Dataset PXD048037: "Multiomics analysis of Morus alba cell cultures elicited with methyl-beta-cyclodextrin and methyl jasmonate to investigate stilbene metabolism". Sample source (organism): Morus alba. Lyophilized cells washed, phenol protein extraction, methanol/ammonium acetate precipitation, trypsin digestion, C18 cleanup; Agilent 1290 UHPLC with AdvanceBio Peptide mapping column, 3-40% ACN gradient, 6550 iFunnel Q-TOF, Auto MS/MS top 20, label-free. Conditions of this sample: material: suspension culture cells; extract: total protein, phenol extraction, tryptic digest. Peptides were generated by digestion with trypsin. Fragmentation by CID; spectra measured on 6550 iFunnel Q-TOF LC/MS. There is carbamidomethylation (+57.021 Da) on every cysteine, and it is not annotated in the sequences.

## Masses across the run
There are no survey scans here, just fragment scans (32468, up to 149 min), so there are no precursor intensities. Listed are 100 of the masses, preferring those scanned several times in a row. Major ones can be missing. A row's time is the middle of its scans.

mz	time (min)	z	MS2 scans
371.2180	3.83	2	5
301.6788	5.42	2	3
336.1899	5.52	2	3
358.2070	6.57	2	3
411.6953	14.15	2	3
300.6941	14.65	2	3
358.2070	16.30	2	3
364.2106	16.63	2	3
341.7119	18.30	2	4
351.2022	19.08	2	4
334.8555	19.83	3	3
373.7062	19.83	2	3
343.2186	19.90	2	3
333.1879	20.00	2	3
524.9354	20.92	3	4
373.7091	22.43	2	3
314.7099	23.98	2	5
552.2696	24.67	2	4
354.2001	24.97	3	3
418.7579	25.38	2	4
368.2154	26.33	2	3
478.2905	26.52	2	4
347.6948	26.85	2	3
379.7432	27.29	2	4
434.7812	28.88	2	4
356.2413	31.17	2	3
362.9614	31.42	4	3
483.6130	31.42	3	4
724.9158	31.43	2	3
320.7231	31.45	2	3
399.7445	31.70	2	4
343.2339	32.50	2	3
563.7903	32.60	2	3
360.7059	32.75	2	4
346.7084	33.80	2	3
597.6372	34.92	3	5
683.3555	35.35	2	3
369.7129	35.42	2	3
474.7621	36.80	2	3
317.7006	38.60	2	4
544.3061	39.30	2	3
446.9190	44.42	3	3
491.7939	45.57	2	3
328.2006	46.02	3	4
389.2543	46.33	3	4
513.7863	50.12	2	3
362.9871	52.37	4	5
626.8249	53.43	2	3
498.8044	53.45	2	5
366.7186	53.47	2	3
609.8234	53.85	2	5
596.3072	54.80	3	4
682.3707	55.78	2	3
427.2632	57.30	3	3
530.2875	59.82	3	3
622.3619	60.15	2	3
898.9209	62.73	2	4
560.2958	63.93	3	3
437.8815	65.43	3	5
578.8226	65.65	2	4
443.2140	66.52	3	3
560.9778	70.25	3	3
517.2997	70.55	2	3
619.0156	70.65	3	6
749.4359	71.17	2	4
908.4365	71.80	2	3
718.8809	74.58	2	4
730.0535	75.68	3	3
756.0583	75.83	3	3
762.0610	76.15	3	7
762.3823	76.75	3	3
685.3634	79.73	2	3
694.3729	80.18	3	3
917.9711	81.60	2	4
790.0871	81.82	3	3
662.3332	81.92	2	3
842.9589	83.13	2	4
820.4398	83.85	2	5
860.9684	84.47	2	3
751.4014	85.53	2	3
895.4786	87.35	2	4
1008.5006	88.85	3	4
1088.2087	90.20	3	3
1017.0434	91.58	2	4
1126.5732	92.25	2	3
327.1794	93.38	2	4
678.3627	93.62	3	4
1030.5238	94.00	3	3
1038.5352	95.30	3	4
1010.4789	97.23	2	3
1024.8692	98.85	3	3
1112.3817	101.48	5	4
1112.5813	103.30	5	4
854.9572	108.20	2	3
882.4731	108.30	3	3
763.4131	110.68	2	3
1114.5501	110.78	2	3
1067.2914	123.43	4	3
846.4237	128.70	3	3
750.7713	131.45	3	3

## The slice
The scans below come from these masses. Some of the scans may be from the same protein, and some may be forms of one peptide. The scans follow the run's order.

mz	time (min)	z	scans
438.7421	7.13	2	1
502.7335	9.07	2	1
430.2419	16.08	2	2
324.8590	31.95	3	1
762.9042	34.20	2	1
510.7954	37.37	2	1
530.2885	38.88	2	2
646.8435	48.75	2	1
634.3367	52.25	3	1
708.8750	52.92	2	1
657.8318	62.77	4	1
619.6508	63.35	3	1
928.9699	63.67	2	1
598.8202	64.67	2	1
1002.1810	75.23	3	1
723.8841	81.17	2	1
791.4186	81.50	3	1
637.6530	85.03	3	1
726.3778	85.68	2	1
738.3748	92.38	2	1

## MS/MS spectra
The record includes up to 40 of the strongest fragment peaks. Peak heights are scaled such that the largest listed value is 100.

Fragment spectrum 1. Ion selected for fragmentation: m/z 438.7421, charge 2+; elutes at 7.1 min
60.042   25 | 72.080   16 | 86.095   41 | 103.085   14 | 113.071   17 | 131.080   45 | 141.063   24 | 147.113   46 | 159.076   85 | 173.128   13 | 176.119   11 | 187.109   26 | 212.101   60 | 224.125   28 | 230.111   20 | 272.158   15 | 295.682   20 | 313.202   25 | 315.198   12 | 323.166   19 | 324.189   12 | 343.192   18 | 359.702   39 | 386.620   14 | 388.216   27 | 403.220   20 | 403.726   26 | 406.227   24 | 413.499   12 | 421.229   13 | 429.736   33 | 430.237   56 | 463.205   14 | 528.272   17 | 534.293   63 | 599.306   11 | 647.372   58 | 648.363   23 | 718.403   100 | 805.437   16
Putative peptide: ASAIQTGTK, 99%
Ions assigned: y1 at 147.113, y4 at 406.227, y5 at 534.293, y6 at 647.372, y6(2+) at 324.189, y7 at 718.403, y7(2+) at 359.702, y8 at 805.437, y8(2+) at 403.220, b2 at 159.076, b3 at 230.111, b4 at 343.192, y4-18 at 388.216, b2-18 at 141.063, b3-18 at 212.101, a2 at 131.080, a4 at 315.198, precursor-18(2+) at 429.736, precursor-17(2+) at 430.237, int SAI at 272.158, imm. L/I at 86.095

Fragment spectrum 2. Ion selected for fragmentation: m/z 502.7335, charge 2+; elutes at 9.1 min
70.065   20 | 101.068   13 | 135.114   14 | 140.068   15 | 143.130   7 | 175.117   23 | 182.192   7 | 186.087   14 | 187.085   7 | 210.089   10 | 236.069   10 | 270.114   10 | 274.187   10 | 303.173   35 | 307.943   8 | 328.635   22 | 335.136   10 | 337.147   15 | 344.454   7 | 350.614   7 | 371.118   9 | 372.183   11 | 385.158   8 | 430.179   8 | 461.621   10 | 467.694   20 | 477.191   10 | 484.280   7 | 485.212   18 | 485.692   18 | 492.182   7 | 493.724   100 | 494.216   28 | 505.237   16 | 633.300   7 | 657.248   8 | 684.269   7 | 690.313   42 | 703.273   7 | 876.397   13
Putative peptide: QWGQSDQR, 99%
Ions assigned: y1 at 175.117, y2 at 303.173, y4 at 505.237, y5 at 633.300, y6 at 690.313, y7 at 876.397, y6-17(2+) at 337.147, b6-18 at 684.269, precursor-18(2+) at 493.724, precursor-17(2+) at 494.216, int GQ at 186.087

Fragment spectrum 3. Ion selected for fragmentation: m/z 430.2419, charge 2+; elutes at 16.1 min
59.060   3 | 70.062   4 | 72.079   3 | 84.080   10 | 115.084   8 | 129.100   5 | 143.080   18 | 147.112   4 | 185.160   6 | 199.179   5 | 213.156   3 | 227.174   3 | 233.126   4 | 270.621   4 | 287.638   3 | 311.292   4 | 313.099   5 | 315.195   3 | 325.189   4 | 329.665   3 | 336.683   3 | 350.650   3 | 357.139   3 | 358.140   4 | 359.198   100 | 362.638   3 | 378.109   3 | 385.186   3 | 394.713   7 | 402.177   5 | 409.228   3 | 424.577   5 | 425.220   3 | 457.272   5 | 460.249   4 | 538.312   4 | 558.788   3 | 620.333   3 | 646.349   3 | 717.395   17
Putative peptide: AAPYAAAPK, 90%
Ions assigned: y1 at 147.112, y3 at 315.195, y5 at 457.272, y6 at 620.333, y7 at 717.395, y7(2+) at 359.198, y8(2+) at 394.713, b2 at 143.080, y1-18 at 129.100, b4-18 at 385.186, a2 at 115.084, imm. P at 70.062, imm. K-17 at 84.080

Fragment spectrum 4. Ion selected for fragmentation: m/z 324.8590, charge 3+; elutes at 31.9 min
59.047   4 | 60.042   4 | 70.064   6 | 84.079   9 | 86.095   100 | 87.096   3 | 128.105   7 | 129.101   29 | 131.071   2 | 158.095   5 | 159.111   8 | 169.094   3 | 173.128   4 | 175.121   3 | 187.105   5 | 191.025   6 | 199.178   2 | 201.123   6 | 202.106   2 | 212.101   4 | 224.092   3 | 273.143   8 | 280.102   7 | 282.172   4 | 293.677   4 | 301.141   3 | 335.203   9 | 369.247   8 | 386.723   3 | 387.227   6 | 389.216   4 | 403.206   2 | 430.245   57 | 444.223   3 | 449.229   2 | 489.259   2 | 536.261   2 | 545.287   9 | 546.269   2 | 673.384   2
Putative peptide: ISVKPSWR, 95%
Ions assigned: y1 at 175.121, y4 at 545.287, y4(2+) at 273.143, y5 at 673.384, y6(2+) at 386.723, y7(2+) at 430.245, b2 at 201.123, y1-17 at 158.095, a2 at 173.128, imm. P at 70.064, imm. L/I at 86.095

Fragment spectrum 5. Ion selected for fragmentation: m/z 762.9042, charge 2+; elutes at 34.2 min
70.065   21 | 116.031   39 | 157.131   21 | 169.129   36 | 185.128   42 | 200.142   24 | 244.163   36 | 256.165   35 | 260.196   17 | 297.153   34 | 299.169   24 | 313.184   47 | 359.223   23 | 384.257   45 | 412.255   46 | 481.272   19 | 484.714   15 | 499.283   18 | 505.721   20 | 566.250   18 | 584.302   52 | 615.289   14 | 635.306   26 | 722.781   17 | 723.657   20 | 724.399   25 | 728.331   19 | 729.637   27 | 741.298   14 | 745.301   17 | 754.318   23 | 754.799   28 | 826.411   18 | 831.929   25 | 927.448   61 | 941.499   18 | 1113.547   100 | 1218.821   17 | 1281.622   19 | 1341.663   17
Putative peptide: ALNLSRANDLFYK, 40% / GDLERPEGPSRVGR, 10%
More than one peptide fits the precursor and some of the fragments.
Ions assigned (first sequence): y9 at 1113.547, b2 at 185.128, b3 at 299.169, b4 at 412.255, b5 at 499.283, b5-18 at 481.272, a2 at 157.131, a4 at 384.257

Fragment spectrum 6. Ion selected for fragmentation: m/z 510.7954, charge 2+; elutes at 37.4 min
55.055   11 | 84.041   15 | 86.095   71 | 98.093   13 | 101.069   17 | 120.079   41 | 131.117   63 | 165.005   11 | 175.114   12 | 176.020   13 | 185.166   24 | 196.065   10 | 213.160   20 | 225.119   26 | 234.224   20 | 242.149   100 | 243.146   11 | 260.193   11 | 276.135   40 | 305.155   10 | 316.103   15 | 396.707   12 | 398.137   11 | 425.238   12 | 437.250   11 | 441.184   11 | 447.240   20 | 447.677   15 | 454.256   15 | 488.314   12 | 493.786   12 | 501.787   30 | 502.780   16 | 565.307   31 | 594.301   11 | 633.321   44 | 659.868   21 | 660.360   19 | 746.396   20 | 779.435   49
Putative peptide: LQTLQYVR, 98%
Ions assigned: y3 at 437.250, y4 at 565.307, y6 at 779.435, y7(2+) at 454.256, b2 at 242.149, precursor-18(2+) at 501.787, imm. L/I at 86.095, imm. Q at 101.069

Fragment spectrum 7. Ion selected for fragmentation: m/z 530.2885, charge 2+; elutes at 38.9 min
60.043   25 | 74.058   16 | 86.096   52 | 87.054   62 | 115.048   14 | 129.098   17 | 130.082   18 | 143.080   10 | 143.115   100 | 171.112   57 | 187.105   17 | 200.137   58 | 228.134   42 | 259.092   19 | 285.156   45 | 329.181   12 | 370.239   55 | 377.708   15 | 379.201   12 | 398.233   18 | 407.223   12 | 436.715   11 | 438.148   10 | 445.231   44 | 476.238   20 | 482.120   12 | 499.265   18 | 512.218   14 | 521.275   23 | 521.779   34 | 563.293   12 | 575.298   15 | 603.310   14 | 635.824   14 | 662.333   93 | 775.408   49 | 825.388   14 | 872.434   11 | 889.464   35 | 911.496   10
Putative peptide: GLNISVEEAK, 99%
Ions assigned: y4 at 476.238, y5 at 575.298, y6 at 662.333, y7 at 775.408, y8 at 889.464, y8(2+) at 445.231, b2 at 171.112, b3 at 285.156, b4 at 398.233, y2-18 at 200.137, y3-18 at 329.181, y7-18(2+) at 379.201, y8-17 at 872.434, y8-17(2+) at 436.715, b8-17 at 825.388, a2 at 143.115, precursor-18(2+) at 521.275, precursor-17(2+) at 521.779, int SV at 187.105, int LN at 228.134, int EE at 259.092, imm. L/I at 86.096, imm. N at 87.054

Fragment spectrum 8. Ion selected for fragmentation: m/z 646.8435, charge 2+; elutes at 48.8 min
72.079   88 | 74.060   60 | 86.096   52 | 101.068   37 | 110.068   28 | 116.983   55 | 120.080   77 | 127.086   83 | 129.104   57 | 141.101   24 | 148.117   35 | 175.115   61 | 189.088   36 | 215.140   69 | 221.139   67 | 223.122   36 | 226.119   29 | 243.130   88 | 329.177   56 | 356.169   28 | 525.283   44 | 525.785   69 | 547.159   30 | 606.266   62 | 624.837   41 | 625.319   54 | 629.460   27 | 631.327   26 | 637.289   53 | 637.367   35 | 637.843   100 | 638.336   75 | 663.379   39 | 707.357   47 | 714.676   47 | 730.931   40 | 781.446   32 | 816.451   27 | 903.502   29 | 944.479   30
Putative peptide: ELFSEVGDLKR, 90%
Ions assigned: y1 at 175.115, y7 at 816.451, y8 at 903.502, y9(2+) at 525.785, b2 at 243.130, b5 at 606.266, a2 at 215.140, precursor-18(2+) at 637.843, precursor-17(2+) at 638.336, imm. V at 72.079, imm. L/I at 86.096, imm. F at 120.080

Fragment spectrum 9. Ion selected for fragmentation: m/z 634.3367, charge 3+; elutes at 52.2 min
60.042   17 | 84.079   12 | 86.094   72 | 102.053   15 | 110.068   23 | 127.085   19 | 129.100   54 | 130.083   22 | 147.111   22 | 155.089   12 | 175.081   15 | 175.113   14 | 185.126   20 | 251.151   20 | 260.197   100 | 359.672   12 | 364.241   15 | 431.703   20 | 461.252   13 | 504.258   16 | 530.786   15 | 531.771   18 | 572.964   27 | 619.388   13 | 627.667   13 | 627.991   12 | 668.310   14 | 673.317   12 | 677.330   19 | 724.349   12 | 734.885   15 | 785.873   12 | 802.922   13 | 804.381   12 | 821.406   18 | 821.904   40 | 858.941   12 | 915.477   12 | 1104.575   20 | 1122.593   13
Putative peptide: ALLHLAGYDSVKEEDLK, 99%
Ions assigned: y1 at 147.111, y2 at 260.197, y4 at 504.258, y9(2+) at 531.771, y12(2+) at 677.330, y15(2+) at 858.941, y15(3+) at 572.964, y16(2+) at 915.477, b2 at 185.126, b6 at 619.388, b15(2+) at 821.406, y1-18 at 129.100, y1-17 at 130.083, y12-18(2+) at 668.310, b11-18 at 1122.593, imm. K-17 at 84.079, imm. L/I at 86.094, imm. H at 110.068

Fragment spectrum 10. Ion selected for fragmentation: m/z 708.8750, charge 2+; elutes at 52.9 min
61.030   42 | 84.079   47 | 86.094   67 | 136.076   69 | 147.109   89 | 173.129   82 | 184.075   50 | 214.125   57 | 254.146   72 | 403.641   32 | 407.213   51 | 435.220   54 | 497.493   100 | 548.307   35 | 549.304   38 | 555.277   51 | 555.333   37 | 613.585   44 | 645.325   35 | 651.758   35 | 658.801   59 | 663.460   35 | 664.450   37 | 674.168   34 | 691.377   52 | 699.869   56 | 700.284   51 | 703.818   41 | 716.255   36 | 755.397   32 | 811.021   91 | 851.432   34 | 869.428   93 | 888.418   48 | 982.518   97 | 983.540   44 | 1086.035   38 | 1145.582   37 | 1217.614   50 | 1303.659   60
Putative peptide: LSAYLNSLGTSYK, 99%
Ions assigned: y5 at 555.277, y7 at 755.397, y8 at 869.428, y9 at 982.518, y10 at 1145.582, y12 at 1303.659, b4 at 435.220, b5 at 548.307, y8-18 at 851.432, b3-18 at 254.146, b6-17 at 645.325, a2 at 173.129, precursor-18(2+) at 699.869, imm. K-17 at 84.079, imm. L/I at 86.094, imm. Y at 136.076

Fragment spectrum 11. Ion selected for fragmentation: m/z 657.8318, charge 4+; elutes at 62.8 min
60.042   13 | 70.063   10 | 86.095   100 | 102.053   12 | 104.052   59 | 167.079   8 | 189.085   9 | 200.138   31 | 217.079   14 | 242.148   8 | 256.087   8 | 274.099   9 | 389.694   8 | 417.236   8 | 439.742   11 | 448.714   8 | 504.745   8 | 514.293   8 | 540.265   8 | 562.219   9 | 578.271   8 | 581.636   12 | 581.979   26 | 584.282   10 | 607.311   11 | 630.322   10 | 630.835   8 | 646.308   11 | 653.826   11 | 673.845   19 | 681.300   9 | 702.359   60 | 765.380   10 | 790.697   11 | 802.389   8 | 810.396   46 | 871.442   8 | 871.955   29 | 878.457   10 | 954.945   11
Putative peptide: LQHDLISAMSEGSEANSE[+14.0157]VAELKR, 10% / LQHDLISAMSEGSE[+14.0157]ANSEVAELKR, 10% / LQHDLISAMSEGSEANSEVAE[+14.0157]LKR, 10%
The site of the modification is ambiguous.
Ions assigned (first sequence): y11(2+) at 630.322, y12(2+) at 673.845, y13(2+) at 702.359, y15(2+) at 810.396, y16(3+) at 584.282, y18(2+) at 954.945, b2 at 242.148, b5 at 607.311, b8 at 878.457, b8(2+) at 439.742, y3-17(2+) at 200.138, b10-17(2+) at 540.265, int SE-28 at 189.085, int SE at 217.079, int SEG at 274.099, imm. L/I at 86.095, imm. E at 102.053, imm. M at 104.052

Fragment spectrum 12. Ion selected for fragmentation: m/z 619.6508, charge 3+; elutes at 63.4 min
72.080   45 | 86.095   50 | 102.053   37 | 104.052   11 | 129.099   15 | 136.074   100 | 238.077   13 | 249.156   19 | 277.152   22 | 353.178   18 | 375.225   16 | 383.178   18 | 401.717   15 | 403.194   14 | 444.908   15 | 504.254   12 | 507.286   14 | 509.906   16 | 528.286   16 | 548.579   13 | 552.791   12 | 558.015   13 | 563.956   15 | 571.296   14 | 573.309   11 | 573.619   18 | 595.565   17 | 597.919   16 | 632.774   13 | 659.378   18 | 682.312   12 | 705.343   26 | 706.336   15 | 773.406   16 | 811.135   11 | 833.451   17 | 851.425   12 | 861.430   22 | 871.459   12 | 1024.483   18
Putative peptide: LYISNLEYGVSNEDIK, 90%
Ions assigned: y3 at 375.225, y6 at 705.343, y6(2+) at 353.178, y8 at 861.430, y9 at 1024.483, b2 at 277.152, b7 at 833.451, y12-17(2+) at 682.312, b5-18 at 573.309, a2 at 249.156, imm. V at 72.080, imm. L/I at 86.095, imm. Y at 136.074

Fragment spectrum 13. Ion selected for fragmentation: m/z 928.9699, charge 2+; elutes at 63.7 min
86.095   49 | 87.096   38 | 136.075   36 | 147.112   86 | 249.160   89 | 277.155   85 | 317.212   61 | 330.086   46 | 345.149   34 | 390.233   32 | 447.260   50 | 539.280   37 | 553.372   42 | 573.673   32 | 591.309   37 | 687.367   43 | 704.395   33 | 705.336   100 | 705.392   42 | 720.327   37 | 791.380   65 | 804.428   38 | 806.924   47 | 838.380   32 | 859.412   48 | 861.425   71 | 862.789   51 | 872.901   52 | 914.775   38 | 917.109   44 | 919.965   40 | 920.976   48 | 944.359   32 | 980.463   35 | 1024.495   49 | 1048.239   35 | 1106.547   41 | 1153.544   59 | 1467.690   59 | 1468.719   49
The same neutral mass as scan 12, in a different charge state and at about the same time. The peaks in common include scan 12's b2, y6, y8 and y9.
Putative peptide: LYISNLEYGVSNEDIK, 99%
Ions assigned: y1 at 147.112, y6 at 705.336, y8 at 861.425, y9 at 1024.495, y10 at 1153.544, y13 at 1467.690, b2 at 277.155, b3 at 390.233, b5 at 591.309, b6 at 704.395, b6-17 at 687.367, a2 at 249.160, precursor-18(2+) at 919.965, imm. L/I at 86.095, imm. Y at 136.075

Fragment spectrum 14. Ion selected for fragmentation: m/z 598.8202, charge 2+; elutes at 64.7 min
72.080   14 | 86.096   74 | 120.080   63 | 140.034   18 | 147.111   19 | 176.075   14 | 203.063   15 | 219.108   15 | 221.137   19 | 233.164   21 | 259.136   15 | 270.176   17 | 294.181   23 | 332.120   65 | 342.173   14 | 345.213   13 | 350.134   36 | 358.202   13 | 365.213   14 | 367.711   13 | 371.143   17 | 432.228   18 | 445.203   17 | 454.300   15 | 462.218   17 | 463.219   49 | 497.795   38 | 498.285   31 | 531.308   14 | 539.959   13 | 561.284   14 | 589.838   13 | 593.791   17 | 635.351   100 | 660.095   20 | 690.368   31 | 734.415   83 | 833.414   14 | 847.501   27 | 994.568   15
Putative peptide: DSFLVNGVAFK, 99%
Ions assigned: y1 at 147.111, y2 at 294.181, y3 at 365.213, y6 at 635.351, y7 at 734.415, y7(2+) at 367.711, y8 at 847.501, y9 at 994.568, y9(2+) at 497.795, b2 at 203.063, b3 at 350.134, b4 at 463.219, b3-18 at 332.120, b4-18 at 445.203, int NGVA at 342.173, imm. V at 72.080, imm. L/I at 86.096, imm. F at 120.080

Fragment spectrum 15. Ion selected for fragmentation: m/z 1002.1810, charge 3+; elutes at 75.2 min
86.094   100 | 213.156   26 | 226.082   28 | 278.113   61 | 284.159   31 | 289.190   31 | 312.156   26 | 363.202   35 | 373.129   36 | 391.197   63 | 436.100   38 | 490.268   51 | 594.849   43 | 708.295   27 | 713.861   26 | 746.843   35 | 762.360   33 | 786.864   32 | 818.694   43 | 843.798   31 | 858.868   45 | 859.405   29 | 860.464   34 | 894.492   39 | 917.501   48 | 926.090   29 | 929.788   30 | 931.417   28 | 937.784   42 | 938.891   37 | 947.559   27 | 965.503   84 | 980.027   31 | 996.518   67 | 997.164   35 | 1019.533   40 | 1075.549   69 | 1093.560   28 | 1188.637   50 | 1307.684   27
Putative peptide: GGYIVSDNSSGNKPDVILIGTGSELEIAAK, 90%
Ions assigned: y3 at 289.190, y8 at 860.464, y9 at 917.501, y11 at 1075.549, y12 at 1188.637, y26(2+) at 1307.684, b3 at 278.113, b4 at 391.197, b5 at 490.268, b19(2+) at 965.503, b16-18(2+) at 786.864, a4 at 363.202, precursor-17(3+) at 996.518, int PDV at 312.156, imm. L/I at 86.094

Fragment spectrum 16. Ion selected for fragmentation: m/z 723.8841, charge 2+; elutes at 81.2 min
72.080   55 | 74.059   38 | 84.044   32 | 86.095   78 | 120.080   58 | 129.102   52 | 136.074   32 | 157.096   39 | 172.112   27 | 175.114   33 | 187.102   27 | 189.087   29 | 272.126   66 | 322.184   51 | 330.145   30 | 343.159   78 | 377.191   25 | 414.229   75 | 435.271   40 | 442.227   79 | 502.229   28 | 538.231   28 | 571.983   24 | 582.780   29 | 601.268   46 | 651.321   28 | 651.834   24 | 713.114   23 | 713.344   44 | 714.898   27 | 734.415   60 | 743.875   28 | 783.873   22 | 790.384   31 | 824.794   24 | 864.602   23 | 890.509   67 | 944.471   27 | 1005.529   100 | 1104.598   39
Putative peptide: GVDAVDGVEAVLFR, 99%
Ions assigned: y2 at 322.184, y3 at 435.271, y6 at 734.415, y8 at 890.509, y9 at 1005.529, y10 at 1104.598, b2 at 157.096, b3 at 272.126, b4 at 343.159, b5 at 442.227, b8 at 713.344, a2 at 129.102, a5 at 414.229, imm. V at 72.080, imm. E-18 at 84.044, imm. L/I at 86.095, imm. F at 120.080

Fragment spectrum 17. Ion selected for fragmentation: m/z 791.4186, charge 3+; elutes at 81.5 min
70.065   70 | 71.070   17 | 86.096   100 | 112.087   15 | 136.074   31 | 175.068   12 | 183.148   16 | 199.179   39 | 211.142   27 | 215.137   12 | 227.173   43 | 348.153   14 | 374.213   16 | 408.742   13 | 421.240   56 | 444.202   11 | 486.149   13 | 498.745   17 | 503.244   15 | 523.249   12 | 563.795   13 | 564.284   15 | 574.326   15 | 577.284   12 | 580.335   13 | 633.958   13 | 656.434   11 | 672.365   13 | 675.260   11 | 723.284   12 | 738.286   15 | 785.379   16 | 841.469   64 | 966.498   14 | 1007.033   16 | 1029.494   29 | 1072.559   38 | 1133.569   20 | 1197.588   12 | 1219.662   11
Putative peptide: ITAWNSDQLPIYEPGLDNVVK, 90%
Ions assigned: y5 at 574.326, y8 at 841.469, y8(2+) at 421.240, y10 at 1133.569, y12(2+) at 672.365, b2 at 215.137, b9 at 1029.494, int LP-28 at 183.148, int LP at 211.142, int PIYE at 503.244, imm. P at 70.065, imm. L/I at 86.096, imm. Y at 136.074

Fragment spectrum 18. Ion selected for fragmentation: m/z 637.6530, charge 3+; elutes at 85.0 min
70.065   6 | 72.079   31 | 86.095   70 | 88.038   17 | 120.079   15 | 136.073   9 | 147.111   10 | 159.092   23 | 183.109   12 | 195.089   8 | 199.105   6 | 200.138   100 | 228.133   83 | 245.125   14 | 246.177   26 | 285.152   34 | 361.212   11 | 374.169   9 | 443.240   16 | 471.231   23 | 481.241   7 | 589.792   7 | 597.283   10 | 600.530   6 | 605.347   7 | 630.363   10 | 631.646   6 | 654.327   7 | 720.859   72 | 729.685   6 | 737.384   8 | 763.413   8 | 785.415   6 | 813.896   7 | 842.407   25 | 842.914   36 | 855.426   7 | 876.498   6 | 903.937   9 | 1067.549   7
Putative peptide: NLGWPFEPFHVPEDVK, 90%
Ions assigned: y1 at 147.111, y2 at 246.177, y3 at 361.212, y9 at 1067.549, y12(2+) at 720.859, y13(2+) at 813.896, y14(2+) at 842.407, b2 at 228.133, b3 at 285.152, b4 at 471.231, y10-18(2+) at 589.792, a2 at 200.138, a4 at 443.240, precursor-18(3+) at 631.646, int PF at 245.125, int PFE at 374.169, imm. P at 70.065, imm. V at 72.079, imm. L/I at 86.095, imm. D at 88.038, imm. F at 120.079, imm. W at 159.092, y14(2+) 13C at 842.914

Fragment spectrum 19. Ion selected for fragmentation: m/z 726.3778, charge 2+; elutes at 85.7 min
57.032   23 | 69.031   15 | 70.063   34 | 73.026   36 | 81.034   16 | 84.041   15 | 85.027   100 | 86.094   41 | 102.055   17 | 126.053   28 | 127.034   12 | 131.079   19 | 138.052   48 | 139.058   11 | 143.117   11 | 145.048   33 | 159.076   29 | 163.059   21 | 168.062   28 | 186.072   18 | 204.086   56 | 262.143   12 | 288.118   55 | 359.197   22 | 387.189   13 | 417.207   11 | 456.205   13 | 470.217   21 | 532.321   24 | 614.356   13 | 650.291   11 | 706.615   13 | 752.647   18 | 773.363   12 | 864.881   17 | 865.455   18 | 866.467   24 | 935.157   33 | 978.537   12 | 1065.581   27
Putative peptide: SAEVSIDAFPFLR, 99%
Ions assigned: y4 at 532.321, y7 at 865.455, y8 at 978.537, y9 at 1065.581, b2 at 159.076, b3 at 288.118, b4 at 387.189, b8 at 773.363, b5-18 at 456.205, a2 at 131.079, imm. P at 70.063, imm. L/I at 86.094, imm. E at 102.055

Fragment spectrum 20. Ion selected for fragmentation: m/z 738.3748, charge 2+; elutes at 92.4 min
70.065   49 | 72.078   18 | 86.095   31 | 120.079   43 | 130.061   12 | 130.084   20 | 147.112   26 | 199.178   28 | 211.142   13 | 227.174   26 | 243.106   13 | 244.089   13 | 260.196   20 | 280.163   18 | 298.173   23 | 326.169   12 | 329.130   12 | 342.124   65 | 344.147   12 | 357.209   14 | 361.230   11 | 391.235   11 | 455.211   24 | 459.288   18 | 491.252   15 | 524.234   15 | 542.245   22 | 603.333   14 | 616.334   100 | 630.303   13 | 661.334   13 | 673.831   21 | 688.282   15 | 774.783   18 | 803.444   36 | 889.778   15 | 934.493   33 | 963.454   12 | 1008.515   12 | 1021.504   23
Putative peptide: [+42.0106]-SDPLSMSLDDIIK, 90%
Ions assigned: y1 at 147.112, y2 at 260.196, y5 at 603.333, y7 at 803.444, y8 at 934.493, y9 at 1021.504, y11(2+) at 616.334, b3 at 342.124, b4 at 455.211, b5 at 542.245, y1-17 at 130.084, b5-18 at 524.234, int II-28 at 199.178, int PL at 211.142, int II at 227.174, int PLS-18 at 280.163, int PLS at 298.173, int DPL at 326.169, imm. P at 70.065, imm. L/I at 86.095

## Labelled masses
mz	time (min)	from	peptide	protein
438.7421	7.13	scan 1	ASAIQTGTK	RNA and export factor-binding protein 2 (W9QZL4)
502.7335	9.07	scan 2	QWGQSDQR	MORF/ORRM1/DAG-like MORF domain-containing protein (W9ST80)
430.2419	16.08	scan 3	AAPYAAAPK	RNA and export factor-binding protein 2 (W9QZL4)
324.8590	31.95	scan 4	ISVKPSWR	60S ribosomal protein L32-1 (W9RDP8)
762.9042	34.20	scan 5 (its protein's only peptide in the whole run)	ALNLSRANDLFYK (only a guess)	(-)-germacrene D synthase (W9R7V6), if the peptide is right (rests on one peptide)
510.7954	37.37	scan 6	LQTLQYVR	biotin synthase (W9RFB7)
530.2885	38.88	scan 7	GLNISVEEAK	MORF/ORRM1/DAG-like MORF domain-containing protein (W9ST80)
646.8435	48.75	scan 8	ELFSEVGDLKR	RNA and export factor-binding protein 2 (W9QZL4)
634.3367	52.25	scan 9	ALLHLAGYDSVKEEDLK	transketolase (W9RGS5)
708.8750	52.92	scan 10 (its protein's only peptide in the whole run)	LSAYLNSLGTSYK	GDSL esterase/lipase (W9S455) (rests on one peptide)
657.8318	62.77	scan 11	LQHDLISAMSEGSEANSE[+14.0157]VAELKR (only a guess)	Peroxisomal and mitochondrial division factor 2 (W9RHF1), if the peptide is right
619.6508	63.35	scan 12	LYISNLEYGVSNEDIK	RNA and export factor-binding protein 2 (W9QZL4)
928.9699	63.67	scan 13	LYISNLEYGVSNEDIK	RNA and export factor-binding protein 2 (W9QZL4)
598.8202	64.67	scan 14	DSFLVNGVAFK	T-complex protein 1 subunit eta (W9S7B2)
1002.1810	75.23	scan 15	GGYIVSDNSSGNKPDVILIGTGSELEIAAK	transketolase (W9RGS5)
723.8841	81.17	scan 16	GVDAVDGVEAVLFR	NAD(P)H dehydrogenase (quinone) (W9RZW9)
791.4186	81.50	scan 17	ITAWNSDQLPIYEPGLDNVVK	UDP-glucose 6-dehydrogenase (W9R4P1)
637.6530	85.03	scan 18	NLGWPFEPFHVPEDVK	transketolase (W9RGS5)
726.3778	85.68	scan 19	SAEVSIDAFPFLR	Putative carboxylesterase 2 (W9QXL6)
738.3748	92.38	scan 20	[+42.0106]-SDPLSMSLDDIIK	RNA and export factor-binding protein 2 (W9QZL4)

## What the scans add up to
- Scans 1, 3, 8, 12, 13 and 20: 5 peptides of RNA and export factor-binding protein 2 (L484_001844, W9QZL4, Morus notabilis). These scans cover residues 2-14, 48-56 and 81-116 of its 248 residues.
- Scans 2 and 7: 2 peptides of MORF/ORRM1/DAG-like MORF domain-containing protein (L484_003751, W9ST80, Morus notabilis). These scans cover residues 128-137 and 349-356 of its 461 residues.
- Scans 9, 15 and 18: 3 peptides of transketolase (L484_025582, W9RGS5, Morus notabilis). These scans cover residues 155-171, 360-375 and 620-649 of its 746 residues.